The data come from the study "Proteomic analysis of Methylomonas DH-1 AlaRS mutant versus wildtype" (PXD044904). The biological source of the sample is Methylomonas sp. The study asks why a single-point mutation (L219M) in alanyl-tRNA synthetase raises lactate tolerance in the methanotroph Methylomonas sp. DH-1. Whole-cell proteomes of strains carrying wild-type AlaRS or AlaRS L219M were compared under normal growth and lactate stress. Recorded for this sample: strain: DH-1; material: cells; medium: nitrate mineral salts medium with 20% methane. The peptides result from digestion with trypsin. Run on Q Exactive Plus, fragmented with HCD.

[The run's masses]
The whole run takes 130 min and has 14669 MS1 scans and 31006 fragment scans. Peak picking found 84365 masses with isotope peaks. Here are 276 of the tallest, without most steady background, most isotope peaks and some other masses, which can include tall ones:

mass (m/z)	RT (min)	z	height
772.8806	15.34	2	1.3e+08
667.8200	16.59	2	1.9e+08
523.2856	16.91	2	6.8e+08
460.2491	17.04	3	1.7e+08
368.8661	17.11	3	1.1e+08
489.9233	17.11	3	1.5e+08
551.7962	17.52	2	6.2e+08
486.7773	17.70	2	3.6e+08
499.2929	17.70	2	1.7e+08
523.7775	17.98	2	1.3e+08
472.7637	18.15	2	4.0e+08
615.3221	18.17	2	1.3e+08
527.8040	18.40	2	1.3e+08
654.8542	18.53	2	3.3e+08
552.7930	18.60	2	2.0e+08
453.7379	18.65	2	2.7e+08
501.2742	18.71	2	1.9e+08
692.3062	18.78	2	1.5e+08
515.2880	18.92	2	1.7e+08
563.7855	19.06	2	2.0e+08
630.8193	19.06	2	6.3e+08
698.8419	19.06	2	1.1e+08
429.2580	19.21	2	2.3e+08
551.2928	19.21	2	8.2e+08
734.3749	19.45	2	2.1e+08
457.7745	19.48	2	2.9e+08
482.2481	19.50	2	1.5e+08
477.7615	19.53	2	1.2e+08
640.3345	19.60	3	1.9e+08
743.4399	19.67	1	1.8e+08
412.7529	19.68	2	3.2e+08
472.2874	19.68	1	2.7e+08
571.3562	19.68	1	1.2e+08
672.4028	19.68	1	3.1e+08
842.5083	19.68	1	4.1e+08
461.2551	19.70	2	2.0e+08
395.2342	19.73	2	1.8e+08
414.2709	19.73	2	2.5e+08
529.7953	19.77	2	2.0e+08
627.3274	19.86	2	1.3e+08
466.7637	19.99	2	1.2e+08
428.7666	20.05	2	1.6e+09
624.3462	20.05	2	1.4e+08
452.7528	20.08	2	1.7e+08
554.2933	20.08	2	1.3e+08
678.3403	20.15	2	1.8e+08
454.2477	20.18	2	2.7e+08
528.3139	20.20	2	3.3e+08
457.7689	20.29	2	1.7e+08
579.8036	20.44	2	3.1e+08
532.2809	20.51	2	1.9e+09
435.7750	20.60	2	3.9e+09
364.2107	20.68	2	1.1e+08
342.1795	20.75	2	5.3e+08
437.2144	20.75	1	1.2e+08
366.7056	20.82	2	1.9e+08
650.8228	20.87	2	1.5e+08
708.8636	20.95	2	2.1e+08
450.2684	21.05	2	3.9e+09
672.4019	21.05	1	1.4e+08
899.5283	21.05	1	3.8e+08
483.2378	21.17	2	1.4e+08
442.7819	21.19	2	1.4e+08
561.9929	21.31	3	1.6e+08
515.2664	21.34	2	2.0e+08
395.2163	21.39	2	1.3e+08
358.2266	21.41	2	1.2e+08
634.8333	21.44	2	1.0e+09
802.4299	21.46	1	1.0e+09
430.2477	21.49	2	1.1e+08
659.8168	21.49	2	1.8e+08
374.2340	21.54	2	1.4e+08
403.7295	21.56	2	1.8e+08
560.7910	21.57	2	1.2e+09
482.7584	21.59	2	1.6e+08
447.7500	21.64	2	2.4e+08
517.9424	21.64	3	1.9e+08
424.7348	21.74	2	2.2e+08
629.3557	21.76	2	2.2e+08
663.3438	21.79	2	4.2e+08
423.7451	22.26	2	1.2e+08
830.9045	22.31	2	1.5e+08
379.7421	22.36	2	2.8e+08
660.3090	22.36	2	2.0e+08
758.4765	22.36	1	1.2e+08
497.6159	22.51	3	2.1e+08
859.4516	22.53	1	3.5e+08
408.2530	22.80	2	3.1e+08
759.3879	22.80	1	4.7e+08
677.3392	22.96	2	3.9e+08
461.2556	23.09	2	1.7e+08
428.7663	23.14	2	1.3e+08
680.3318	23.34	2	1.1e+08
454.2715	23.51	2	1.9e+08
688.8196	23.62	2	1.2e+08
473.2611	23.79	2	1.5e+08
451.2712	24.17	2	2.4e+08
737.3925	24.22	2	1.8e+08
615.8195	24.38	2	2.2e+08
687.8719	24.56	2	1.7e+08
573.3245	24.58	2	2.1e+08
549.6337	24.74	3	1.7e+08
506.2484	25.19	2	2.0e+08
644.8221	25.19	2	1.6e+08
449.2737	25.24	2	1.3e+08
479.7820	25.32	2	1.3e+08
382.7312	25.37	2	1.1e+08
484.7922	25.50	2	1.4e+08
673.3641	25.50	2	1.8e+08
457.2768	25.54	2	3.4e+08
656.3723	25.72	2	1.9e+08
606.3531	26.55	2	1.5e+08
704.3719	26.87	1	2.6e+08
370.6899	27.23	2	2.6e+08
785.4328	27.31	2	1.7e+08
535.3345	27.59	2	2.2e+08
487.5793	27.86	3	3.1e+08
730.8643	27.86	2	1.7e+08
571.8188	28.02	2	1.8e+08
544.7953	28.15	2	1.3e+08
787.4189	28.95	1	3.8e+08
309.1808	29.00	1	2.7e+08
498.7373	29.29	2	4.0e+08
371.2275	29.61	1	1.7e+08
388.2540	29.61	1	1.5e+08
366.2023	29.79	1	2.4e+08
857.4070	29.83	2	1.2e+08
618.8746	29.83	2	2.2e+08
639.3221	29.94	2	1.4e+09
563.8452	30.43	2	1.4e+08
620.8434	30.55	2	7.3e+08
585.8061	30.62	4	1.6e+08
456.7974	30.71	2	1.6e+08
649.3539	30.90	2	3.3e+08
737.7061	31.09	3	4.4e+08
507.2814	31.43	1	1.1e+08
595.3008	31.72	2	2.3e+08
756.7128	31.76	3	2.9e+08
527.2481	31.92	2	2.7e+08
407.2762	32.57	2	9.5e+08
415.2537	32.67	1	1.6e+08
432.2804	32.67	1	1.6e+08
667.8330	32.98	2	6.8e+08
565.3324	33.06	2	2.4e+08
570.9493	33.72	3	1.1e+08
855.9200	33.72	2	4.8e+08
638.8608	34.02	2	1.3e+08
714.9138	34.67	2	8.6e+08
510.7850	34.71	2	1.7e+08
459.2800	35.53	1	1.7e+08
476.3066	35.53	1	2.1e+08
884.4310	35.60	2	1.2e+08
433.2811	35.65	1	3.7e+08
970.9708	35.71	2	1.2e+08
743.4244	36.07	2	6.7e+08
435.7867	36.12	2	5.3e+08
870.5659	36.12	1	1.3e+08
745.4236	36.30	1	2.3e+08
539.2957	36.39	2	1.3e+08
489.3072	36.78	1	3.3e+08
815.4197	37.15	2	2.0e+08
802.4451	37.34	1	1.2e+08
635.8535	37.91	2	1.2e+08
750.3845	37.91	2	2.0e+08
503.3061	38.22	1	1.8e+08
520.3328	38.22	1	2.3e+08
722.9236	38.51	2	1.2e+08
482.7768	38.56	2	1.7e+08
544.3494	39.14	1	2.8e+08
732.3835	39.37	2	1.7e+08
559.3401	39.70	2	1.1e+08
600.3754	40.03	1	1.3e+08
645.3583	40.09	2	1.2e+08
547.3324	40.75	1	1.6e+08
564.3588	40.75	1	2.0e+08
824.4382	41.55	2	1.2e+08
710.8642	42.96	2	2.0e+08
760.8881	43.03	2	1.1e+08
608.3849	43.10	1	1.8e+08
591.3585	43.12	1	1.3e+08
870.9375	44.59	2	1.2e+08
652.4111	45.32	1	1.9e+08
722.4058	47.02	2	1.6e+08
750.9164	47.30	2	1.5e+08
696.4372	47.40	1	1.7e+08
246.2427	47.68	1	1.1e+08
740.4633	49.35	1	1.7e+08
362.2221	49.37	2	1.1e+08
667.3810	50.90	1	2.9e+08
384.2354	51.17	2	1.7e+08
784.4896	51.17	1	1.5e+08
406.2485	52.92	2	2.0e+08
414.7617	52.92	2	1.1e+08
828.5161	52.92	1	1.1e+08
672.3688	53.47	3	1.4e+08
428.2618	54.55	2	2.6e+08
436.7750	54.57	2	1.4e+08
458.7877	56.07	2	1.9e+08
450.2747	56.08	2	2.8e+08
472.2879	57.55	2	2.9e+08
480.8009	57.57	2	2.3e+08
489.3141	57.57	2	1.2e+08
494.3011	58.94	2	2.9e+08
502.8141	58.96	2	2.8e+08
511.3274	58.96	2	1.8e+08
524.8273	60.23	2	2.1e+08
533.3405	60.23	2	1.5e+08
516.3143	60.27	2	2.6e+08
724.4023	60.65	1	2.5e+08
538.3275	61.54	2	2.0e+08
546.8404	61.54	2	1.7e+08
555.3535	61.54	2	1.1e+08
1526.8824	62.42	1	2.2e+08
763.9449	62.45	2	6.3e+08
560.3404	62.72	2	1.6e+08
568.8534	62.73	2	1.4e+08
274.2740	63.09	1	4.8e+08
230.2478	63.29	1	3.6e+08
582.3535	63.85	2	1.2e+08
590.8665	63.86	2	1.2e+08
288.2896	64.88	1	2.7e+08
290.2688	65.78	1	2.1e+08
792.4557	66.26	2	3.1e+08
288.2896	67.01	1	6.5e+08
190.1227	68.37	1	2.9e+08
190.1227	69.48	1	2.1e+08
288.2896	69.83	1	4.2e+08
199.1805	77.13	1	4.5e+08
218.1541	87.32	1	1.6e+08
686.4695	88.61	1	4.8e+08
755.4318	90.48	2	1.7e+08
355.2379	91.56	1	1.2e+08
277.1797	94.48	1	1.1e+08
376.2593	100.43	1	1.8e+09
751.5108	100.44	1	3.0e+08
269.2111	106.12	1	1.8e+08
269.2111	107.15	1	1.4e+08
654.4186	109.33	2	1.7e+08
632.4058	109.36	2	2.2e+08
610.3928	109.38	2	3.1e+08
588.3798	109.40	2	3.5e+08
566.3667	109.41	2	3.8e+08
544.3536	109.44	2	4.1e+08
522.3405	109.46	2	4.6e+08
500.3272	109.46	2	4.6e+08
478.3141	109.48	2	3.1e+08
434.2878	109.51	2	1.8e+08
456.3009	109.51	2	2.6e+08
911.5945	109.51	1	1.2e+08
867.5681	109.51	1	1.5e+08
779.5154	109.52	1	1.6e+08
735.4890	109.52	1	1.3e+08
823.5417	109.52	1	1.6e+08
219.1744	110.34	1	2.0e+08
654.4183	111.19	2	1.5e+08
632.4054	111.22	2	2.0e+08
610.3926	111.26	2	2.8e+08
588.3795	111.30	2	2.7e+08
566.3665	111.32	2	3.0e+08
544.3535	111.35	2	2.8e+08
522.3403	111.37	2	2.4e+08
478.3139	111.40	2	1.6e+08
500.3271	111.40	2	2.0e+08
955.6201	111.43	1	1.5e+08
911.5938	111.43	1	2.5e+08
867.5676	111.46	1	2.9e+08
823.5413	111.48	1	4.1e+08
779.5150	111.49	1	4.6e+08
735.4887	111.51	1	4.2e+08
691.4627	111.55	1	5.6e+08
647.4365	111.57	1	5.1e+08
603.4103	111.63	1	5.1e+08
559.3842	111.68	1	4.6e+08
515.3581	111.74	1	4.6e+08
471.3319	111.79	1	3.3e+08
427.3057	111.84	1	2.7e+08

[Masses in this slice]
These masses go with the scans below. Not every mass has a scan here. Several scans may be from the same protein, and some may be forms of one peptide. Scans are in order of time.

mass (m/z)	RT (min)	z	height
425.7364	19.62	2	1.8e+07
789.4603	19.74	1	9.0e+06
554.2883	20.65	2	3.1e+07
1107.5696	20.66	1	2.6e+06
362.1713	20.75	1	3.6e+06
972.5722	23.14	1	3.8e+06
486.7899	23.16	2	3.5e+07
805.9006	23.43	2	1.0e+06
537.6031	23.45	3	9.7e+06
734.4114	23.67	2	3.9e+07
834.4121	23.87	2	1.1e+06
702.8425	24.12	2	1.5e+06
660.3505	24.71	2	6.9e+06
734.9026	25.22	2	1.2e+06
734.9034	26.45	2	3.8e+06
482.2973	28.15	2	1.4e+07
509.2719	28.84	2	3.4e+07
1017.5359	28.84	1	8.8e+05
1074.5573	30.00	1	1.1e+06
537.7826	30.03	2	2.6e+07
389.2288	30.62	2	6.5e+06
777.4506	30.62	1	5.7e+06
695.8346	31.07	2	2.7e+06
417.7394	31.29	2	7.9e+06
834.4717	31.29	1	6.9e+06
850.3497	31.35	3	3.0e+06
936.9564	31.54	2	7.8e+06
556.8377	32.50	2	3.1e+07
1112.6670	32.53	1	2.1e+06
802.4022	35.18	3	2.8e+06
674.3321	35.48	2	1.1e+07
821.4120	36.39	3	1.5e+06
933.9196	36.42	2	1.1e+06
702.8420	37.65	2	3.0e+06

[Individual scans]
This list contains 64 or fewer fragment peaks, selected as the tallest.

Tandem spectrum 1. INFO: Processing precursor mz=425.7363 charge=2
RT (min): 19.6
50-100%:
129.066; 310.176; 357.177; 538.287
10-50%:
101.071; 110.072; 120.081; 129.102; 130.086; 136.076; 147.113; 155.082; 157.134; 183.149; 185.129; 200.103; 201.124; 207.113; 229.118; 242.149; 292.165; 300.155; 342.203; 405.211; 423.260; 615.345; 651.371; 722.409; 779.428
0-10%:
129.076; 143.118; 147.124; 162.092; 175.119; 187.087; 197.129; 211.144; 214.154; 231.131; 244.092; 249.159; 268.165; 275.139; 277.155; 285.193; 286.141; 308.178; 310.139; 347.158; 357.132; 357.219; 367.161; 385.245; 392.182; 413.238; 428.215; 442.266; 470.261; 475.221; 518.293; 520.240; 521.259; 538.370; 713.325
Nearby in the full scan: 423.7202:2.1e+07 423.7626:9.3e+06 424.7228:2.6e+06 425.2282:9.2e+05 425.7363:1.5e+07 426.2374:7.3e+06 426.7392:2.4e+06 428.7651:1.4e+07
Possible peptides:
* AGAIDIYK (99%)
Fragment annotation: 101.071 -> a(2), 129.066 -> b(2), 129.102 -> y(1)-18, 130.086 -> y(1)-17, 136.076 -> imm Y, 147.113 -> y(1), 157.134 -> int(AI-28), 185.129 -> int(AI), 200.103 -> b(3), 201.124 -> int(ID-28), 229.118 -> int(ID), 242.149 -> int(GAI), 249.159 -> int(IY-28), 277.155 -> int(IY), 292.165 -> y(2)-18, 300.155 -> int(AID), 310.176 -> y(2), 342.203 -> int(IDI), 357.177 -> int(GAID), 392.182 -> int(DIY), 413.238 -> int(AIDI), 423.260 -> y(3), 428.215 -> b(5), 521.259 -> y(4)-17, 538.287 -> y(4), 651.371 -> y(5), 722.409 -> y(6), 779.428 -> y(7)

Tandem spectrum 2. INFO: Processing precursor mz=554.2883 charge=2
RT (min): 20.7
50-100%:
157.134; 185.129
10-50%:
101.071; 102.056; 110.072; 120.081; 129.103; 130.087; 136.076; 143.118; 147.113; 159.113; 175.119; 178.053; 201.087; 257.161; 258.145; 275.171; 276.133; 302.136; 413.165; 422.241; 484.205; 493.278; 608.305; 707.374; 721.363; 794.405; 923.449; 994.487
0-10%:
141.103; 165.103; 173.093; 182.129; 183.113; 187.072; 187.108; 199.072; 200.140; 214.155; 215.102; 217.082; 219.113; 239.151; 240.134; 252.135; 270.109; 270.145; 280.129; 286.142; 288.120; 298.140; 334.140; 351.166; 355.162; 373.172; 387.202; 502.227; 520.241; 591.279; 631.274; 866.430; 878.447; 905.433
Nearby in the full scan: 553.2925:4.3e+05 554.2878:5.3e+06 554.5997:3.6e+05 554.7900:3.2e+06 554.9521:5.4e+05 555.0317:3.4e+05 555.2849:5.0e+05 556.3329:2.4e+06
Possible peptides:
* LAESVDAFQK (99%)
Fragment annotation: 101.071 -> imm Q, 102.056 -> imm E, 120.081 -> imm F, 129.103 -> y(1)-18, 130.087 -> y(1)-17, 147.113 -> y(1), 157.134 -> a(2), 159.113 -> int(SV-28), 173.093 -> int(AE-28), 185.129 -> b(2), 187.072 -> int(DA), 187.108 -> int(SV), 199.072 -> int(ES-18), 201.087 -> int(AE), 215.102 -> int(VD), 217.082 -> int(ES), 219.113 -> int(AF), 257.161 -> y(2)-18, 258.145 -> y(2)-17, 270.109 -> int(AES-18), 275.171 -> y(2), 276.133 -> int(FQ), 286.142 -> int(VDA), 288.120 -> int(AES), 302.136 -> int(SVD), 334.140 -> int(DAF), 373.172 -> int(SVDA), 422.241 -> y(3), 493.278 -> y(4), 591.279 -> y(5)-17, 608.305 -> y(5), 707.374 -> y(6), 794.405 -> y(7), 905.433 -> y(8)-18, 923.449 -> y(8), 994.487 -> y(9)

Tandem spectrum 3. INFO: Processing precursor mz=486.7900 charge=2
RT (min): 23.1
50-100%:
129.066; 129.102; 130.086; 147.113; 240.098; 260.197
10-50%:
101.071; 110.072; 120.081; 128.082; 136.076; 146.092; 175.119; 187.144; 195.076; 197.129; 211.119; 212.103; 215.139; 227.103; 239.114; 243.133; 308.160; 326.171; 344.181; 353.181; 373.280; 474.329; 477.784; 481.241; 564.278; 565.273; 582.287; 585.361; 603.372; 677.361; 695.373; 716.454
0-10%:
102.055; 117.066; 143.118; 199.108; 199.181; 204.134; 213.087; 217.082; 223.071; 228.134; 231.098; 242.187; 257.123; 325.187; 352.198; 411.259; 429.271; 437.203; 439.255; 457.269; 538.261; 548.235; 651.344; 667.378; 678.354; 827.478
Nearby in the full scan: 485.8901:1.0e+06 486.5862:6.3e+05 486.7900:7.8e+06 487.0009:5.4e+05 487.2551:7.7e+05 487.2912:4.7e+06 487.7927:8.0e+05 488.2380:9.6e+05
Possible peptides:
* QQLETLLK (99%)
Fragment annotation: 101.071 -> a(1), 102.055 -> imm E, 129.102 -> y(1)-18, 130.086 -> y(1)-17, 147.113 -> y(1), 187.144 -> int(TL-28), 197.129 -> int(TL-18), 213.087 -> int(ET-18), 215.139 -> int(TL), 231.098 -> int(ET), 239.114 -> b(2)-18, 240.098 -> b(2)-17, 242.187 -> y(2)-18, 243.133 -> int(LE), 257.123 -> b(2), 260.197 -> y(2), 326.171 -> int(LET-18), 344.181 -> int(LET), 352.198 -> b(3)-18, 353.181 -> b(3)-17, 373.280 -> y(3), 457.269 -> int(LETL), 474.329 -> y(4), 477.784 -> prec-18^2+, 481.241 -> b(4)-18, 582.287 -> b(5)-18, 585.361 -> y(5)-18, 603.372 -> y(5), 695.373 -> b(6)-18, 716.454 -> y(6)

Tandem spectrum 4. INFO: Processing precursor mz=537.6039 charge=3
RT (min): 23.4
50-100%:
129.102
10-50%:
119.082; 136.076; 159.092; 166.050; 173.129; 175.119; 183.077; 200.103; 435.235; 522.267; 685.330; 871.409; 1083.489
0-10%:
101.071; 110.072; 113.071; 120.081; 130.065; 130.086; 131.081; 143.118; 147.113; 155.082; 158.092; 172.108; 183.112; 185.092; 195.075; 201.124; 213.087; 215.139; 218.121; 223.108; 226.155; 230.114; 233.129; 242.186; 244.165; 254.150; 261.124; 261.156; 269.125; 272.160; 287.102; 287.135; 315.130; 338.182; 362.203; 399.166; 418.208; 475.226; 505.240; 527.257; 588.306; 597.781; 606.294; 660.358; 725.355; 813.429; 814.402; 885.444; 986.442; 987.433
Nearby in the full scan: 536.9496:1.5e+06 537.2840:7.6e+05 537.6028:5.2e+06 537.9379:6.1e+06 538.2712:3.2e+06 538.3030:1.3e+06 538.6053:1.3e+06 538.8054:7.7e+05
Possible peptides:
* AQSIKPDWYSPYR (99%)
Fragment annotation: 101.071 -> imm Q, 136.076 -> imm Y, 158.092 -> y(1)-17, 159.092 -> imm W, 172.108 -> a(2), 173.129 -> int(SI-28), 175.119 -> y(1), 183.077 -> b(2)-17, 183.112 -> int(SI-18), 185.092 -> int(SP), 200.103 -> b(2), 201.124 -> int(SI), 213.087 -> int(PD), 218.121 -> y(3)^2+, 226.155 -> int(KP), 233.129 -> int(PY-28), 242.186 -> int(IK), 261.124 -> int(PY), 269.125 -> b(3)-18, 287.135 -> b(3), 338.182 -> y(2), 399.166 -> int(PDW), 418.208 -> y(3)-17, 435.235 -> y(3), 505.240 -> y(4)-17, 522.267 -> y(4), 597.781 -> y(9)-17^2+, 606.294 -> y(9)^2+, 685.330 -> y(5), 871.409 -> y(6), 986.442 -> y(7), 1083.489 -> y(8)

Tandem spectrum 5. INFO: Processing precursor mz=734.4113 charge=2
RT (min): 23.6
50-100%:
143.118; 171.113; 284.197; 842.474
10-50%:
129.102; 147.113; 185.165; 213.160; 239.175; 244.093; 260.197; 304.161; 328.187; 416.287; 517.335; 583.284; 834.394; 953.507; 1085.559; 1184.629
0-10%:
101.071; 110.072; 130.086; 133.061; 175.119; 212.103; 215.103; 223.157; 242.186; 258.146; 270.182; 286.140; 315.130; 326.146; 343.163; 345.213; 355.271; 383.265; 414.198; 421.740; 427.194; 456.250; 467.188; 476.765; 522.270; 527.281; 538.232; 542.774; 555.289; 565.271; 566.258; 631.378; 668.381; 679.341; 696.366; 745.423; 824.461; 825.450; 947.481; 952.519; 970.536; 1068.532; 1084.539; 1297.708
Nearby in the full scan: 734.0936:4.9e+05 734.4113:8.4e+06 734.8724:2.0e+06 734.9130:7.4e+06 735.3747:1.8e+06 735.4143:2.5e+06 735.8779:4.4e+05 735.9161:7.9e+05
Possible peptides:
* AVLVDQPNNTGVLK (99%)
Fragment annotation: 101.071 -> imm Q, 129.102 -> y(1)-18, 130.086 -> y(1)-17, 143.118 -> a(2), 147.113 -> y(1), 171.113 -> b(2), 185.165 -> int(VL-28), 212.103 -> int(PN), 213.160 -> int(VL), 215.103 -> int(VD), 242.186 -> y(2)-18, 244.093 -> int(DQ), 258.146 -> int(TGV), 260.197 -> y(2), 270.182 -> int(GVL), 284.197 -> b(3), 326.146 -> int(PNN), 328.187 -> int(LVD), 343.163 -> int(VDQ), 355.271 -> a(4), 383.265 -> b(4), 416.287 -> y(4), 421.740 -> y(8)^2+, 427.194 -> int(PNNT), 476.765 -> y(9)-18^2+, 517.335 -> y(5), 583.284 -> int(PNNTGV), 631.378 -> y(6), 745.423 -> y(7), 824.461 -> y(8)-18, 825.450 -> y(8)-17, 842.474 -> y(8), 952.519 -> y(9)-18, 953.507 -> y(9)-17, 970.536 -> y(9), 1068.532 -> y(10)-17, 1085.559 -> y(10), 1184.629 -> y(11), 1297.708 -> y(12)

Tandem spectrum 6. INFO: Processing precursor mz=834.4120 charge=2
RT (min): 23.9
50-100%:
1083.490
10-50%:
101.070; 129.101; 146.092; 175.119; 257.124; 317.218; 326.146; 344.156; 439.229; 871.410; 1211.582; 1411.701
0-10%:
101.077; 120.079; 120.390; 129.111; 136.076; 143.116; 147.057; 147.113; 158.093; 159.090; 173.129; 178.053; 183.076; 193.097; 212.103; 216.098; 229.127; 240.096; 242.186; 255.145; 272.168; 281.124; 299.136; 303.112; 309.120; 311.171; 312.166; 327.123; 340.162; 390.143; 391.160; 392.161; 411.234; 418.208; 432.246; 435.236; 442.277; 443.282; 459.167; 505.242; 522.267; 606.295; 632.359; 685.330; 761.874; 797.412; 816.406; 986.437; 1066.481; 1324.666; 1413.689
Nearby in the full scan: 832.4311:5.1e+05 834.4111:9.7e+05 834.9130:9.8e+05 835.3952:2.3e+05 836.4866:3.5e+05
Relative to scan 4, this peptide measures about 57.02 Da heavier. The peaks in common include scan 4's y(1), y(3), y(4), y(5), y(6), y(7), y(8) and y(9)^2+. Moved by the same mass: that scan's b(2) to 257.124, b(3) to 344.156.
Possible peptides:
* [+57.0215]-AQSIKPDWYSPYR (75%)
Fragment annotation: 101.070 -> a(1), 136.076 -> imm Y, 158.093 -> y(1)-17, 159.090 -> imm W, 175.119 -> y(1), 216.098 -> int(QS), 229.127 -> a(2), 240.096 -> b(2)-17, 242.186 -> int(IK), 257.124 -> b(2), 326.146 -> b(3)-18, 344.156 -> b(3), 418.208 -> y(3)-17, 435.236 -> y(3), 439.229 -> b(4)-18, 505.242 -> y(4)-17, 522.267 -> y(4), 606.295 -> y(9)^2+, 685.330 -> y(5), 761.874 -> y(12)-17^2+, 797.412 -> b(7), 871.410 -> y(6), 986.437 -> y(7), 1083.490 -> y(8), 1211.582 -> y(9), 1324.666 -> y(10), 1411.701 -> y(11)

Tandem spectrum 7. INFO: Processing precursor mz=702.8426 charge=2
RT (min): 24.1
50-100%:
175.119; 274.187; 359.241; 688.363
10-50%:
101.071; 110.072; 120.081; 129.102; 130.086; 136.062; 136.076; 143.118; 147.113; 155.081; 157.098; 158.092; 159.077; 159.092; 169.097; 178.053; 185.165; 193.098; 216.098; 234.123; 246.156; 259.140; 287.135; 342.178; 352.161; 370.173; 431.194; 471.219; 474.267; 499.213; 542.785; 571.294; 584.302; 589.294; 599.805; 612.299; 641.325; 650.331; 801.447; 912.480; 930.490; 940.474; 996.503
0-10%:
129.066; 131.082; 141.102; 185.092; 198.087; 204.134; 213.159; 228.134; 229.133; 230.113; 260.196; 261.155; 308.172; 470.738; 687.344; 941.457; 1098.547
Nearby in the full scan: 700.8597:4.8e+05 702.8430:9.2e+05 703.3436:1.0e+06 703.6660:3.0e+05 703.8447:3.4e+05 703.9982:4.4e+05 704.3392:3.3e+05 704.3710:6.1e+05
Possible peptides:
* TGGAM[+57.0215]ELVDDLAR (70%)
Fragment annotation: 101.071 -> int(GA-28), 129.066 -> int(GA), 131.082 -> a(2), 158.092 -> y(1)-17, 159.077 -> b(2), 175.119 -> y(1), 185.165 -> int(LV-28), 198.087 -> b(3)-18, 213.159 -> int(LV), 216.098 -> b(3), 229.133 -> y(2)-17, 246.156 -> y(2), 259.140 -> a(4), 287.135 -> b(4), 359.241 -> y(3), 431.194 -> int(M[+57.0215]EL), 474.267 -> y(4), 589.294 -> y(5), 688.363 -> y(6), 801.447 -> y(7), 912.480 -> y(8)-18, 930.490 -> y(8)

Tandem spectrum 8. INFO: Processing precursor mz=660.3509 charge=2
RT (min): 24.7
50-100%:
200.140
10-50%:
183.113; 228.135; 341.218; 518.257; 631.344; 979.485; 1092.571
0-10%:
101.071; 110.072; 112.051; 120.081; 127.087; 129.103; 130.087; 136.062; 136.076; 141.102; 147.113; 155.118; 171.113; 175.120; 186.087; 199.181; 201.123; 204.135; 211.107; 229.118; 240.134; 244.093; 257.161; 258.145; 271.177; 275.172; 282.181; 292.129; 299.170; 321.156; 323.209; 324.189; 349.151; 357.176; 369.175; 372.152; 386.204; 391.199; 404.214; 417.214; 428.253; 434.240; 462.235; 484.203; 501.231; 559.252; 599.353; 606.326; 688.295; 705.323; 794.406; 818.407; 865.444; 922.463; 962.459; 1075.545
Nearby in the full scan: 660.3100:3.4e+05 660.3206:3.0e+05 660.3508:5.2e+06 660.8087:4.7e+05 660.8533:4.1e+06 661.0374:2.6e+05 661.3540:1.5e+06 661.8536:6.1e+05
Possible peptides:
* NLIGGAYLNEQK (99%)
Fragment annotation: 101.071 -> imm Q, 129.103 -> y(1)-18, 130.087 -> y(1)-17, 136.076 -> imm Y, 147.113 -> y(1), 171.113 -> int(IG), 186.087 -> int(GGA), 200.140 -> a(2), 211.107 -> b(2)-17, 228.135 -> b(2), 244.093 -> int(NE), 257.161 -> y(2)-18, 258.145 -> y(2)-17, 275.172 -> y(2), 292.129 -> int(GAY), 299.170 -> int(IGGA), 323.209 -> b(3)-18, 324.189 -> b(3)-17, 341.218 -> b(3), 349.151 -> int(GGAY), 357.176 -> int(LNE), 372.152 -> int(NEQ), 386.204 -> y(3)-18, 391.199 -> int(YLN), 404.214 -> y(3), 462.235 -> int(AYLN), 501.231 -> y(4)-17, 518.257 -> y(4), 631.344 -> y(5), 794.406 -> y(6), 865.444 -> y(7), 922.463 -> y(8), 962.459 -> y(9)-17, 979.485 -> y(9), 1075.545 -> y(10)-17, 1092.571 -> y(10)

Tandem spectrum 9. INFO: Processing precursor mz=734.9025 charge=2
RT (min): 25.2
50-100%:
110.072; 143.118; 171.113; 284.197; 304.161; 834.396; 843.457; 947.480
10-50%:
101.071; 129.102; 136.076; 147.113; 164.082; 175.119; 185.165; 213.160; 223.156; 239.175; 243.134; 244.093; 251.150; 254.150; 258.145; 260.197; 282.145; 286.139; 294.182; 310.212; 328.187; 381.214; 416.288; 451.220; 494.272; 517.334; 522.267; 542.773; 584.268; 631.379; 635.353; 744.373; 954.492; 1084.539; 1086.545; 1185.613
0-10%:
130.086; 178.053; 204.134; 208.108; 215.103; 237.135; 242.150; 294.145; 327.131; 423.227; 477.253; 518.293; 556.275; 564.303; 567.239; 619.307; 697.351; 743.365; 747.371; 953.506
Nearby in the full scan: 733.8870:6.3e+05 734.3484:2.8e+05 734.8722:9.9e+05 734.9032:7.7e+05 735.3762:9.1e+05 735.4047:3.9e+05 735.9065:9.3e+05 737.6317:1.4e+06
Against scan 5, this peptide measures about 0.98 Da heavier. Shared peaks include scan 5's b(2), b(3), y(1), y(2), y(4), y(5) and y(6). Shifted by that mass: scan 5's y(8) to 843.457, y(10) to 1086.545, y(11) to 1185.613.
Possible peptides:
* AVLVDQPN[+0.9840]NTGVLK (95%)
Fragment annotation: 101.071 -> imm Q, 129.102 -> y(1)-18, 130.086 -> y(1)-17, 143.118 -> a(2), 147.113 -> y(1), 171.113 -> b(2), 258.145 -> int(TGV), 260.197 -> y(2), 284.197 -> b(3), 327.131 -> int(PN[+0.9840]N), 328.187 -> int(LVD), 416.288 -> y(4), 477.253 -> y(9)-18^2+, 517.334 -> y(5), 584.268 -> int(PN[+0.9840]NTGV), 631.379 -> y(6), 843.457 -> y(8), 953.506 -> y(9)-18, 954.492 -> y(9)-17, 1086.545 -> y(10), 1185.613 -> y(11)

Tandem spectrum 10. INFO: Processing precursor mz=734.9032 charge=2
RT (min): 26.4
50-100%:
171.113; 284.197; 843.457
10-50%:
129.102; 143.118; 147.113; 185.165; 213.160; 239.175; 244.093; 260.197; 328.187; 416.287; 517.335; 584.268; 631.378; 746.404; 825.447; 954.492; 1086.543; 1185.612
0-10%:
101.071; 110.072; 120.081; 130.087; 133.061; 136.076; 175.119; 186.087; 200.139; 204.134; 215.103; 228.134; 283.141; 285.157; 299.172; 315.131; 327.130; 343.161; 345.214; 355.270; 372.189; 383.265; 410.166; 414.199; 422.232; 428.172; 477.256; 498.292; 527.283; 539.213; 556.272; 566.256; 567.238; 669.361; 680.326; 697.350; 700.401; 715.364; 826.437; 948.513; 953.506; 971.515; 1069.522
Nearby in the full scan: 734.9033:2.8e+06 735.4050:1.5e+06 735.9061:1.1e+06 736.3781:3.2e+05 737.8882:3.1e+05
The same precursor as scan 9. The peaks in common include scan 9's y(1), y(2), y(4), y(5), y(6), y(8), y(10) and y(11).
Possible peptides:
* AVLVDQPN[+0.9840]NTGVLK (90%)
* AVLVDQPNN[+0.9840]TGVLK (5%)
Fragment annotation, taking the likeliest candidate: 101.071 -> imm Q, 129.102 -> y(1)-18, 130.087 -> y(1)-17, 143.118 -> a(2), 147.113 -> y(1), 171.113 -> b(2), 185.165 -> int(VL-28), 213.160 -> int(VL), 215.103 -> int(VD), 244.093 -> int(DQ), 260.197 -> y(2), 284.197 -> b(3), 327.130 -> int(PN[+0.9840]N), 328.187 -> int(LVD), 343.161 -> int(VDQ), 355.270 -> a(4), 372.189 -> int(NTGV), 383.265 -> b(4), 416.287 -> y(4), 422.232 -> y(8)^2+, 477.256 -> y(9)-18^2+, 498.292 -> b(5), 517.335 -> y(5), 584.268 -> int(PN[+0.9840]NTGV), 631.378 -> y(6), 746.404 -> y(7), 825.447 -> y(8)-18, 826.437 -> y(8)-17, 843.457 -> y(8), 953.506 -> y(9)-18, 954.492 -> y(9)-17, 971.515 -> y(9), 1069.522 -> y(10)-17, 1086.543 -> y(10), 1185.612 -> y(11)

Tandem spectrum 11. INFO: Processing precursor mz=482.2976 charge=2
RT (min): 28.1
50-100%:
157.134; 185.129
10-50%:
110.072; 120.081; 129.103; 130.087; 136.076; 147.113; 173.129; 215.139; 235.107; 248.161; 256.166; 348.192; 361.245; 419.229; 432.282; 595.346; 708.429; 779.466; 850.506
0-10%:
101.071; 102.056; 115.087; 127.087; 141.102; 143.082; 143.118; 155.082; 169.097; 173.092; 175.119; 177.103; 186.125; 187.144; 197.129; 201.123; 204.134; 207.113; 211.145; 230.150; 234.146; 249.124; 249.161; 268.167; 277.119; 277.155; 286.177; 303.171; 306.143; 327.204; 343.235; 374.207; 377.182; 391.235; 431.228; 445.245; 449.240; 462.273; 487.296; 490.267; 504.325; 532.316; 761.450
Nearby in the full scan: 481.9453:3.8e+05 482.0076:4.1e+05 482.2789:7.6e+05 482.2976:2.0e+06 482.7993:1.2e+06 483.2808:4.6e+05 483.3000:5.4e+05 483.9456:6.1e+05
Possible peptides:
* LAALYALTK (99%)
Fragment annotation: 115.087 -> int(AA-28), 129.103 -> y(1)-18, 130.087 -> y(1)-17, 136.076 -> imm Y, 143.082 -> int(AA), 147.113 -> y(1), 157.134 -> a(2), 185.129 -> b(2), 187.144 -> int(LT-28), 197.129 -> int(LT-18), 207.113 -> int(YA-28), 215.139 -> int(LT), 230.150 -> y(2)-18, 235.107 -> int(YA), 248.161 -> y(2), 249.161 -> int(LY-28), 256.166 -> b(3), 268.167 -> int(ALT-18), 277.155 -> int(LY), 286.177 -> int(ALT), 343.235 -> y(3)-18, 348.192 -> int(ALY), 361.245 -> y(3), 419.229 -> int(AALY), 432.282 -> y(4), 449.240 -> int(YALT), 532.316 -> b(5), 595.346 -> y(5), 708.429 -> y(6), 761.450 -> y(7)-18, 779.466 -> y(7), 850.506 -> y(8)

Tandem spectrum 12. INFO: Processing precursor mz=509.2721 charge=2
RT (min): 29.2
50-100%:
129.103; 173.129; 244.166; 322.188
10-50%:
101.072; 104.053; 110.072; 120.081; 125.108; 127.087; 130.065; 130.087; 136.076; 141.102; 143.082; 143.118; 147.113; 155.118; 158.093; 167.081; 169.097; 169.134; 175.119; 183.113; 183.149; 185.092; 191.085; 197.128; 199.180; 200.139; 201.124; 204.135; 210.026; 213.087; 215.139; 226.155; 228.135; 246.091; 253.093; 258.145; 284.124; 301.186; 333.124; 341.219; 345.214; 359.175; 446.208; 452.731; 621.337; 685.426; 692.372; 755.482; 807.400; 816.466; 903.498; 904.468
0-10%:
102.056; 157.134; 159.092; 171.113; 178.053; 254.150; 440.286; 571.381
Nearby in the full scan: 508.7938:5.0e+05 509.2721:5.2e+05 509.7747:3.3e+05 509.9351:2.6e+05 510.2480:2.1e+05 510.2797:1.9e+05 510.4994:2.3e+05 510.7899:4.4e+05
Possible peptides:
* IPDAIADFR (99%)
Fragment annotation: 120.081 -> imm F, 158.093 -> y(1)-17, 175.119 -> y(1), 183.149 -> a(2), 284.124 -> int(PDA), 322.188 -> y(2), 452.731 -> y(8)^2+, 621.337 -> y(5), 692.372 -> y(6), 807.400 -> y(7)
Probably co-isolated: LSMNLLTPK, 2+, precursor 508.79. Ions: 147.113 -> y(1), 201.124 -> b(2), 244.166 -> y(2), 345.214 -> y(3), 446.208 -> b(4), 571.381 -> y(5), 685.426 -> y(6), 816.466 -> y(7), 903.498 -> y(8)

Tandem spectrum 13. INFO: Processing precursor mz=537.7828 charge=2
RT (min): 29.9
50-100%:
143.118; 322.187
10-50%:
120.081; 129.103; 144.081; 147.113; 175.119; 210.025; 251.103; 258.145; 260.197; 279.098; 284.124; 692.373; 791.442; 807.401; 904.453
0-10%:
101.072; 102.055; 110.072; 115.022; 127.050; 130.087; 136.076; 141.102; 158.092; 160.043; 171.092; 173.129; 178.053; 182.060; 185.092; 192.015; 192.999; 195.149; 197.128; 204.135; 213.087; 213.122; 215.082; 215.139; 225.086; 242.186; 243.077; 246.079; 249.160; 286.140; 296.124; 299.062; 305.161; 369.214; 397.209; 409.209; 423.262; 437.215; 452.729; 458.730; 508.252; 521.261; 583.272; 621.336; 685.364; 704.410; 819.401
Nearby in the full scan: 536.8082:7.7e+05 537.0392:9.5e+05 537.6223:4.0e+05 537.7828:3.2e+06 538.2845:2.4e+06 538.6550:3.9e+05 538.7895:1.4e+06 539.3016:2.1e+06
Relative to scan 12, the neutral mass is about 57.02 Da heavier. Shared peaks include that scan's y(1), y(2), y(5), y(6), y(7) and y(8)^2+.
Possible peptides:
* [+57.0215]-IPDAIADFR (90%)
Fragment annotation: 120.081 -> imm F, 143.118 -> a(1), 158.092 -> y(1)-17, 175.119 -> y(1), 185.092 -> int(PD-28), 213.087 -> int(PD), 284.124 -> int(PDA), 305.161 -> y(2)-17, 322.187 -> y(2), 397.209 -> int(PDAI), 437.215 -> y(3), 452.729 -> y(8)^2+, 508.252 -> y(4), 583.272 -> int(PDAIAD), 621.336 -> y(5), 692.373 -> y(6), 807.401 -> y(7), 904.453 -> y(8)

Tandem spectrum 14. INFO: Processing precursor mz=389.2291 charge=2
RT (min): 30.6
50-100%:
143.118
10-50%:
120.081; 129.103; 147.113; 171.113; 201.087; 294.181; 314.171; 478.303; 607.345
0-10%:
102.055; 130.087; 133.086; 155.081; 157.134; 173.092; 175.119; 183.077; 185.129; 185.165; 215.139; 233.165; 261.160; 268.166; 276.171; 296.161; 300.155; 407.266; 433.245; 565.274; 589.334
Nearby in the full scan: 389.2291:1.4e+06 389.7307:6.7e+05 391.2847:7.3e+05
Possible peptides:
* GLEALFK (99%)
Fragment annotation: 102.055 -> imm E, 120.081 -> imm F, 129.103 -> y(1)-18, 130.087 -> y(1)-17, 143.118 -> a(2), 147.113 -> y(1), 157.134 -> int(AL-28), 171.113 -> b(2), 173.092 -> int(EA-28), 183.077 -> int(EA-18), 185.129 -> int(AL), 201.087 -> int(EA), 233.165 -> int(LF-28), 261.160 -> int(LF), 276.171 -> y(2)-18, 294.181 -> y(2), 296.161 -> int(LEA-18), 300.155 -> b(3), 314.171 -> int(LEA), 407.266 -> y(3), 478.303 -> y(4), 589.334 -> y(5)-18, 607.345 -> y(5)

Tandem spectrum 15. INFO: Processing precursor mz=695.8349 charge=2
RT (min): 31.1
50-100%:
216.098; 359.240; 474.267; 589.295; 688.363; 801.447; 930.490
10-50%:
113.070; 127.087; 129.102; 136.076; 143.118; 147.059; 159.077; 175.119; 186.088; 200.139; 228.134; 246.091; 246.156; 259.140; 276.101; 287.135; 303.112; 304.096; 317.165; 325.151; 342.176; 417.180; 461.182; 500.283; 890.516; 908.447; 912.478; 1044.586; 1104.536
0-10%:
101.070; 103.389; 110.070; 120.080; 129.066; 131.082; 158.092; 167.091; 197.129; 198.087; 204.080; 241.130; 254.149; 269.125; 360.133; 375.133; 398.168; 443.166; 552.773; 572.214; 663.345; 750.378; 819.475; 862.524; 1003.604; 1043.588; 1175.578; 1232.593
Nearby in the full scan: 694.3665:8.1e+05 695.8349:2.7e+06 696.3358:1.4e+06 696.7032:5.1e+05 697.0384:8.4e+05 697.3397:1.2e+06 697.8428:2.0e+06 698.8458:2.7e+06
Possible peptides: unidentified

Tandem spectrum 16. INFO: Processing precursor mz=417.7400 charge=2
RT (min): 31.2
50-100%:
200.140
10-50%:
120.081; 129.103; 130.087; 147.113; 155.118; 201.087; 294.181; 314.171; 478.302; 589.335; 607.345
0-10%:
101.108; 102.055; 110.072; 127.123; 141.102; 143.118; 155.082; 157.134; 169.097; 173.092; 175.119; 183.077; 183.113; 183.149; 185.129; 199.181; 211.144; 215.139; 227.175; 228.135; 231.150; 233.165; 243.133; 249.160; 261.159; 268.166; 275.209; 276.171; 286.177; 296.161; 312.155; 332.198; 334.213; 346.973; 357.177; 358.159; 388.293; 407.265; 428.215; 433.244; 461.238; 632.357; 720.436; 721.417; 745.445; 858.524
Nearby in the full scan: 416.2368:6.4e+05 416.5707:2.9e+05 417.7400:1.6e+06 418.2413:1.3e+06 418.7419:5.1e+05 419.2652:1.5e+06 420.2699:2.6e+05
Relative to scan 14, the neutral mass is about 57.02 Da heavier. Recurring here: scan 14's y(1), y(2), y(3), y(4) and y(5). Shifted by that mass: that scan's b(2) to 228.135, b(3) to 357.177.
Possible peptides:
* [+57.0215]-GLEALFK (90%)
Fragment annotation: 101.108 -> imm K, 102.055 -> imm E, 120.081 -> imm F, 129.103 -> y(1)-18, 130.087 -> y(1)-17, 147.113 -> y(1), 157.134 -> int(AL-28), 173.092 -> int(EA-28), 183.077 -> int(EA-18), 185.129 -> int(AL), 200.140 -> a(2), 201.087 -> int(EA), 215.139 -> int(LE-28), 228.135 -> b(2), 233.165 -> int(LF-28), 243.133 -> int(LE), 261.159 -> int(LF), 276.171 -> y(2)-18, 294.181 -> y(2), 296.161 -> int(LEA-18), 314.171 -> int(LEA), 332.198 -> int(ALF), 357.177 -> b(3), 407.265 -> y(3), 428.215 -> b(4), 461.238 -> int(EALF), 478.302 -> y(4), 589.335 -> y(5)-18, 607.345 -> y(5), 720.436 -> y(6)

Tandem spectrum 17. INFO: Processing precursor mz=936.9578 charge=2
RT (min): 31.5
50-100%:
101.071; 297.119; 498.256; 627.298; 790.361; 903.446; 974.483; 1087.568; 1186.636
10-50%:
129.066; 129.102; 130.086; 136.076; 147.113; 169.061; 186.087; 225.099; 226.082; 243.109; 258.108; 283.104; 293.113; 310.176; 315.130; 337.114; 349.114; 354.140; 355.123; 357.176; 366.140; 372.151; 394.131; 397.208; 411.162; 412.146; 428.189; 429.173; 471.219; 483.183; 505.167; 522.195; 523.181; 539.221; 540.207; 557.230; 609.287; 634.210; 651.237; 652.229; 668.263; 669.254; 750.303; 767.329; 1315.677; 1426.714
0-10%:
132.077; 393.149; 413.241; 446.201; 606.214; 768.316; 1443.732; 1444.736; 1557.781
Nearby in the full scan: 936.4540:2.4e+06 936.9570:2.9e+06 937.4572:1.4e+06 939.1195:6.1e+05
Possible peptides:
* EGQNQEVLALYETSYK selected as M+1 (99%)
Fragment annotation: 101.071 -> imm Q, 129.102 -> y(1)-18, 130.086 -> y(1)-17, 136.076 -> imm Y, 147.113 -> y(1), 169.061 -> b(2)-18, 186.087 -> int(GQ), 243.109 -> int(QN), 258.108 -> int(QE), 293.113 -> int(YE), 297.119 -> b(3)-18, 310.176 -> y(2), 315.130 -> b(3), 354.140 -> int(NQE-18), 357.176 -> int(QEV), 372.151 -> int(NQE), 397.208 -> y(3), 411.162 -> b(4)-18, 412.146 -> b(4)-17, 413.241 -> int(EVLA), 428.189 -> int(GQNQ), 429.173 -> b(4), 471.219 -> int(NQEV), 498.256 -> y(4), 539.221 -> b(5)-18, 540.207 -> b(5)-17, 557.230 -> b(5), 609.287 -> y(5)-18, 627.298 -> y(5), 668.263 -> b(6)-18, 669.254 -> b(6)-17, 767.329 -> b(7)-18, 768.316 -> b(7)-17, 790.361 -> y(6), 903.446 -> y(7), 974.483 -> y(8), 1087.568 -> y(9), 1186.636 -> y(10), 1315.677 -> y(11), 1426.714 -> y(12)-17, 1443.732 -> y(12), 1444.736 -> y(12) isotope, 1557.781 -> y(13)

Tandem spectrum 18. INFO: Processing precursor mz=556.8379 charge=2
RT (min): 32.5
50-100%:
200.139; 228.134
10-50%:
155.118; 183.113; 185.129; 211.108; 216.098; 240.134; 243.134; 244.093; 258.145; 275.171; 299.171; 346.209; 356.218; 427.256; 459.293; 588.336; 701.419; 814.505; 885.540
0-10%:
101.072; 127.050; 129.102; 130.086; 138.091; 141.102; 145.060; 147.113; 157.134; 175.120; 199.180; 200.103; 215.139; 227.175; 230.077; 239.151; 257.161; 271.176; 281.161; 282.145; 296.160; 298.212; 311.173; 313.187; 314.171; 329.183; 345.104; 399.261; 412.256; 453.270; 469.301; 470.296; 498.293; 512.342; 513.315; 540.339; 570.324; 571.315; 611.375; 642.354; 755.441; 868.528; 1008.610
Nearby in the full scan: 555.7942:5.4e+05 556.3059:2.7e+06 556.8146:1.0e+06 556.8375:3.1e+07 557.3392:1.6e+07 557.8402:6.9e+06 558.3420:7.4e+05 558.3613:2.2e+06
Possible peptides:
* NLALIELAQK (99%)
Fragment annotation: 101.072 -> imm Q, 129.102 -> y(1)-18, 130.086 -> y(1)-17, 147.113 -> y(1), 157.134 -> int(LA-28), 185.129 -> int(LA), 199.180 -> int(LI-28), 200.103 -> int(AQ), 200.139 -> a(2), 211.108 -> b(2)-17, 215.139 -> int(IE-28), 227.175 -> int(LI), 228.134 -> b(2), 243.134 -> int(IE), 257.161 -> y(2)-18, 258.145 -> y(2)-17, 271.176 -> a(3), 275.171 -> y(2), 281.161 -> b(3)-18, 282.145 -> b(3)-17, 296.160 -> int(ELA-18), 298.212 -> int(LAL), 299.171 -> b(3), 313.187 -> int(LAQ), 314.171 -> int(ELA), 329.183 -> y(3)-17, 346.209 -> y(3), 356.218 -> int(LIE), 412.256 -> b(4), 427.256 -> int(ALIE), 459.293 -> y(4), 469.301 -> int(LIEL), 570.324 -> y(5)-18, 588.336 -> y(5), 701.419 -> y(6), 814.505 -> y(7), 885.540 -> y(8)

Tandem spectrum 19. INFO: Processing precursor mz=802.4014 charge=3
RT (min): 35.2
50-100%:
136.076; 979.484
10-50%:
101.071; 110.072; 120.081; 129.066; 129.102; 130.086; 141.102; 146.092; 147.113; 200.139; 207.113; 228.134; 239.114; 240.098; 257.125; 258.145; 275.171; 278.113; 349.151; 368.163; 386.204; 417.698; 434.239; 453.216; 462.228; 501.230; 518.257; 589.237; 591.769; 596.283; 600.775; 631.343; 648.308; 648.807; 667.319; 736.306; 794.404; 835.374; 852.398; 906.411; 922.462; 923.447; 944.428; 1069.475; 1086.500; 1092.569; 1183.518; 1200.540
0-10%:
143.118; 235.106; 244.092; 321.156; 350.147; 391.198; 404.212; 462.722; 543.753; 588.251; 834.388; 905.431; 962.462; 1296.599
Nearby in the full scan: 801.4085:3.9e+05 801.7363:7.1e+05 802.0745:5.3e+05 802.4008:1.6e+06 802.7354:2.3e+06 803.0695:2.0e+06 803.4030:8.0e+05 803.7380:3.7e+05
Relative to scan 8, the neutral mass is about 1085.50 Da heavier. Shared peaks include scan 8's y(2), y(3), y(4), y(5), y(6), y(8), y(9) and y(10).
Possible peptides:
* QQPDHFVAYNLIGGAYLNEQK (99%)
Fragment annotation: 101.071 -> a(1), 110.072 -> imm H, 120.081 -> imm F, 129.066 -> int(GA), 129.102 -> y(1)-18, 130.086 -> y(1)-17, 136.076 -> imm Y, 147.113 -> y(1), 200.139 -> int(NL-28), 207.113 -> int(AY-28), 228.134 -> int(NL), 235.106 -> int(AY), 239.114 -> b(2)-18, 240.098 -> b(2)-17, 244.092 -> int(NE), 257.125 -> b(2), 258.145 -> y(2)-17, 275.171 -> y(2), 278.113 -> int(YN), 349.151 -> int(AYN), 350.147 -> int(PDH), 368.163 -> b(6)-18^2+, 386.204 -> y(3)-18, 391.198 -> int(YNL), 404.212 -> y(3), 417.698 -> b(7)-18^2+, 453.216 -> b(8)-18^2+, 501.230 -> y(4)-17, 518.257 -> y(4), 543.753 -> b(9)^2+, 588.251 -> b(5)-18, 589.237 -> b(5)-17, 591.769 -> b(10)-18^2+, 596.283 -> int(PDHFV), 600.775 -> b(10)^2+, 631.343 -> y(5), 648.308 -> b(11)-18^2+, 648.807 -> b(11)-17^2+, 667.319 -> int(PDHFVA), 736.306 -> b(6)-17, 794.404 -> y(6), 834.388 -> b(7)-18, 835.374 -> b(7)-17, 852.398 -> b(7), 905.431 -> b(8)-18, 906.411 -> b(8)-17, 922.462 -> y(8), 962.462 -> y(9)-17, 979.484 -> y(9), 1069.475 -> b(9)-17, 1086.500 -> b(9), 1092.569 -> y(10), 1183.518 -> b(10)-17, 1200.540 -> b(10), 1296.599 -> b(11)-17

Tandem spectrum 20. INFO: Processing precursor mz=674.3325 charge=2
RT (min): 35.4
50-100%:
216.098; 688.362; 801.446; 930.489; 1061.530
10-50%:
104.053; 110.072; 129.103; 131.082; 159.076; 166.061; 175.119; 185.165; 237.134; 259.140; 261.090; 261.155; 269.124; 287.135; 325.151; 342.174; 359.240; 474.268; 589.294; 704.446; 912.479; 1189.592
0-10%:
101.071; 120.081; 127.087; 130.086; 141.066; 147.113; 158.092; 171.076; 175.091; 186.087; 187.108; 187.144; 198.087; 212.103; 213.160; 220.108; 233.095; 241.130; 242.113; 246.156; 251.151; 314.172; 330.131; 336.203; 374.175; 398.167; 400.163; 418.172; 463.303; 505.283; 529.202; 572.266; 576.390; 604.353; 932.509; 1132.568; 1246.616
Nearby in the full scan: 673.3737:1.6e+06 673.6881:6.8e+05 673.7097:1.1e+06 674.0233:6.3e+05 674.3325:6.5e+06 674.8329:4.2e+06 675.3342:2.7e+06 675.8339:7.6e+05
Possible peptides:
* TGGAMELVDDLAR (99%)
Fragment annotation: 104.053 -> imm M, 131.082 -> a(2), 141.066 -> b(2)-18, 158.092 -> y(1)-17, 159.076 -> b(2), 175.119 -> y(1), 185.165 -> int(LV-28), 186.087 -> int(GGA), 198.087 -> b(3)-18, 213.160 -> int(LV), 216.098 -> b(3), 233.095 -> int(ME-28), 246.156 -> y(2), 259.140 -> a(4), 261.090 -> int(ME), 269.124 -> b(4)-18, 287.135 -> b(4), 330.131 -> int(VDD), 359.240 -> y(3), 374.175 -> int(MEL), 400.163 -> b(5)-18, 418.172 -> b(5), 474.268 -> y(4), 572.266 -> y(5)-17, 589.294 -> y(5), 688.362 -> y(6), 801.446 -> y(7), 912.479 -> y(8)-18, 930.489 -> y(8), 1061.530 -> y(9), 1132.568 -> y(10), 1189.592 -> y(11), 1246.616 -> y(12)

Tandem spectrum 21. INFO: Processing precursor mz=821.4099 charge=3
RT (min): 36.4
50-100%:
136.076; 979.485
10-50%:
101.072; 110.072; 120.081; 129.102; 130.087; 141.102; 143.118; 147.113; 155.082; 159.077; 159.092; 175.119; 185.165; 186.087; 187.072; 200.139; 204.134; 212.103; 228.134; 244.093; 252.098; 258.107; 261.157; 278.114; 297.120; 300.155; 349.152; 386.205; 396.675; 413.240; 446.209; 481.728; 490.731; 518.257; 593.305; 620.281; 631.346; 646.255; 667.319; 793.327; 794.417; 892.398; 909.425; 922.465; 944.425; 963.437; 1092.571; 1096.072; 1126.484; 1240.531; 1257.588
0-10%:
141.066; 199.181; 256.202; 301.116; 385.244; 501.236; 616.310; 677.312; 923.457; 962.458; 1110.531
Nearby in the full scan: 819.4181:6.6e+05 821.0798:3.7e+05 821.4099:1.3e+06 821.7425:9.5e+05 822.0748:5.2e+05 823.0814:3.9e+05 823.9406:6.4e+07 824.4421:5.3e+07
Against scan 19, this peptide measures about 57.03 Da heavier. Recurring here: that scan's y(1), y(4), y(5), y(8), y(9) and y(10). Shifted by that mass: scan 19's b(7) to 909.425.
Possible peptides:
* [+57.0215]-QQPDHFVAYNLIGGAYLNEQK (50%)
Fragment annotation: 101.072 -> imm Q, 110.072 -> imm H, 120.081 -> imm F, 129.102 -> y(1)-18, 130.087 -> y(1)-17, 136.076 -> imm Y, 147.113 -> y(1), 186.087 -> b(1), 200.139 -> int(NL-28), 228.134 -> int(NL), 244.093 -> int(NE), 258.107 -> int(EQ), 278.114 -> int(YN), 297.120 -> b(2)-17, 349.152 -> int(AYN), 386.205 -> y(3)-18, 396.675 -> b(6)-18^2+, 446.209 -> b(7)-18^2+, 481.728 -> b(8)-18^2+, 490.731 -> b(8)^2+, 501.236 -> y(4)-17, 518.257 -> y(4), 620.281 -> b(10)-18^2+, 631.346 -> y(5), 646.255 -> b(5)-17, 667.319 -> int(PDHFVA), 677.312 -> b(11)-17^2+, 793.327 -> b(6)-17, 892.398 -> b(7)-17, 909.425 -> b(7), 922.465 -> y(8), 962.458 -> b(8)-18, 963.437 -> b(8)-17, 979.485 -> y(9), 1092.571 -> y(10), 1240.531 -> b(10)-17

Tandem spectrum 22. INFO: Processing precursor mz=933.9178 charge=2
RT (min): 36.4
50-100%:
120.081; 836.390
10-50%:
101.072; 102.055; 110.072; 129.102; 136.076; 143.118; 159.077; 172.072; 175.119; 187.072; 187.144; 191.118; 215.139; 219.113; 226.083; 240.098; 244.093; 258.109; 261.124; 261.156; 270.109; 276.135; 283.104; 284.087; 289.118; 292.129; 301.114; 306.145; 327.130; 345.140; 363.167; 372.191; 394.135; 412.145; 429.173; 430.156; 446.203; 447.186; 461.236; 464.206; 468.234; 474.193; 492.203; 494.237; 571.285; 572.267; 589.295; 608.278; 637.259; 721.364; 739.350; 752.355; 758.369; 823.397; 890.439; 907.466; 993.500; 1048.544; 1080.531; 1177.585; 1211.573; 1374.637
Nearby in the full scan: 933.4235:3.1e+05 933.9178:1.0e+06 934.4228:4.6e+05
Possible peptides:
* DATGFYMSGLAYQAENK selected as M+1 (90%)
Fragment annotation: 101.072 -> imm Q, 102.055 -> imm E, 120.081 -> imm F, 129.102 -> y(1)-18, 136.076 -> imm Y, 159.077 -> a(2), 187.072 -> b(2), 226.083 -> int(EN-18), 244.093 -> int(EN), 261.156 -> y(2), 270.109 -> b(3)-18, 292.129 -> int(YQ), 306.145 -> int(TGF), 327.130 -> b(4)-18, 345.140 -> b(4), 363.167 -> int(AYQ), 372.191 -> y(3)-18, 461.236 -> y(4), 571.285 -> y(5)-18, 572.267 -> y(5)-17, 589.295 -> y(5), 637.259 -> b(6)-18, 752.355 -> y(6), 823.397 -> y(7), 993.500 -> y(9), 1080.531 -> y(10), 1211.573 -> y(11), 1374.637 -> y(12)

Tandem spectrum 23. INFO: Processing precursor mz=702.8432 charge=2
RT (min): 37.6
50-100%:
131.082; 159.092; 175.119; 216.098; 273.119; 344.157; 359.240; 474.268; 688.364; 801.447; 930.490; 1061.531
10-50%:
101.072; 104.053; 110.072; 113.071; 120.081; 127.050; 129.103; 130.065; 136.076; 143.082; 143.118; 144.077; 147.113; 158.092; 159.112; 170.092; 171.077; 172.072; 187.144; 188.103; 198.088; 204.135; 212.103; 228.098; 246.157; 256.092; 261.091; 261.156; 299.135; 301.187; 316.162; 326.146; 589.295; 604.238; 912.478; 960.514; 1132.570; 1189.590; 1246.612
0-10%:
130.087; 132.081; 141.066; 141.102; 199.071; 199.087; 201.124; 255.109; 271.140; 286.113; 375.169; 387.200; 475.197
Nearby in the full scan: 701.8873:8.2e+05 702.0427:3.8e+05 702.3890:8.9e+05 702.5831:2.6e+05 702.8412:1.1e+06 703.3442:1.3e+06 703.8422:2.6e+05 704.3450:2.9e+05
Relative to scan 20, the neutral mass is about 57.02 Da heavier. Shared peaks include scan 20's y(5), y(6), y(7), y(8), y(9), y(10), y(11) and y(12). Moved by the same mass: scan 20's b(2) to 216.098, b(3) to 273.119, b(4) to 344.157, b(5) to 475.197.
Possible peptides:
* [+57.0215]-TGGAMELVDDLAR (85%)
Fragment annotation: 104.053 -> imm M, 131.082 -> a(1), 158.092 -> y(1)-17, 175.119 -> y(1), 188.103 -> a(2), 198.088 -> b(2)-18, 216.098 -> b(2), 246.157 -> y(2), 255.109 -> b(3)-18, 261.091 -> int(ME), 273.119 -> b(3), 316.162 -> a(4), 326.146 -> b(4)-18, 344.157 -> b(4), 359.240 -> y(3), 474.268 -> y(4), 475.197 -> b(5), 589.295 -> y(5), 604.238 -> b(6), 688.364 -> y(6), 801.447 -> y(7), 912.478 -> y(8)-18, 930.490 -> y(8), 1061.531 -> y(9), 1132.570 -> y(10), 1189.590 -> y(11), 1246.612 -> y(12)

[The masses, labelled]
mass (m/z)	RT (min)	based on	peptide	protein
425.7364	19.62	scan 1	AGAIDIYK	Uncharacterized protein (A0A291IJE5)
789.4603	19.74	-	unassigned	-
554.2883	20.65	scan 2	LAESVDAFQK	Uncharacterized protein (A0A291IJE5)
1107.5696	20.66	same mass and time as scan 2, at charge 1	LAESVDAFQK	Uncharacterized protein (A0A291IJE5)
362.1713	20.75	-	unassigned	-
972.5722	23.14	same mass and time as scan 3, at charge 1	QQLETLLK	Uncharacterized protein (A0A291IJE5)
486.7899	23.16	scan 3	QQLETLLK	Uncharacterized protein (A0A291IJE5)
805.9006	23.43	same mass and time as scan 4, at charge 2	AQSIKPDWYSPYR	Uncharacterized protein (A0A291IJE5)
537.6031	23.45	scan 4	AQSIKPDWYSPYR	Uncharacterized protein (A0A291IJE5)
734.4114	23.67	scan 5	AVLVDQPNNTGVLK	Uncharacterized protein (A0A291IJE5)
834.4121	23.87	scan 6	[+57.0215]-AQSIKPDWYSPYR (uncertain)	Uncharacterized protein (A0A291IJE5), if the peptide is right
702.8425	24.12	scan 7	TGGAM[+57.0215]ELVDDLAR (uncertain)	Uncharacterized protein (A0A291IJE5), if the peptide is right
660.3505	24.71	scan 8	NLIGGAYLNEQK	Uncharacterized protein (A0A291IJE5)
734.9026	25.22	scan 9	AVLVDQPN[+0.9840]NTGVLK	Uncharacterized protein (A0A291IJE5)
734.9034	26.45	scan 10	AVLVDQPN[+0.9840]NTGVLK (site uncertain)	Uncharacterized protein (A0A291IJE5)
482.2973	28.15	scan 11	LAALYALTK	Uncharacterized protein (A0A291IJE5)
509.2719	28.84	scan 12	IPDAIADFR	Uncharacterized protein (A0A291IJE5)
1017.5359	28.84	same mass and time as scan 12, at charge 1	IPDAIADFR	Uncharacterized protein (A0A291IJE5)
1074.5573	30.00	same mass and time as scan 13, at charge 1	[+57.0215]-IPDAIADFR	Uncharacterized protein (A0A291IJE5)
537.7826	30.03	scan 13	[+57.0215]-IPDAIADFR	Uncharacterized protein (A0A291IJE5)
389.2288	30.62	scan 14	GLEALFK	Uncharacterized protein (A0A291IJE5)
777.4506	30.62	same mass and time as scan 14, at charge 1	GLEALFK	Uncharacterized protein (A0A291IJE5)
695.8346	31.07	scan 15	unassigned	-
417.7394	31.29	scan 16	[+57.0215]-GLEALFK	Uncharacterized protein (A0A291IJE5)
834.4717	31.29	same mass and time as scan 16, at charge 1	[+57.0215]-GLEALFK	Uncharacterized protein (A0A291IJE5)
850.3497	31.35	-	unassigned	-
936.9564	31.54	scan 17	EGQNQEVLALYETSYK selected as M+1	Uncharacterized protein (A0A291IJE5)
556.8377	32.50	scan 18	NLALIELAQK	Uncharacterized protein (A0A291IJE5)
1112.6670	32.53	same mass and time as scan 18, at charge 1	NLALIELAQK	Uncharacterized protein (A0A291IJE5)
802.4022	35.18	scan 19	QQPDHFVAYNLIGGAYLNEQK	Uncharacterized protein (A0A291IJE5)
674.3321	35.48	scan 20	TGGAMELVDDLAR	Uncharacterized protein (A0A291IJE5)
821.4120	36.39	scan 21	[+57.0215]-QQPDHFVAYNLIGGAYLNEQK (uncertain)	Uncharacterized protein (A0A291IJE5), if the peptide is right
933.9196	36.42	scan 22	DATGFYMSGLAYQAENK selected as M+1	Uncharacterized protein (A0A291IJE5)
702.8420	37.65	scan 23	[+57.0215]-TGGAMELVDDLAR	Uncharacterized protein (A0A291IJE5)

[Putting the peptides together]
- Scans 1, 2, 3, 4, 5, 8, 9, 10, 11, 12, 13, 14, 16, 17, 18, 19, 20, 22 and 23: 14 peptides of Uncharacterized protein (A1356_13645, A0A291IJE5, Methylomonas koyamae). These scans cover residues 344-352, 388-410, 461-468, 476-482, 507-533, 571-591, 602-624, 627-634, 640-652 and 657-672 of its 794 residues. Scans 6, 7 and 21 may belong here too.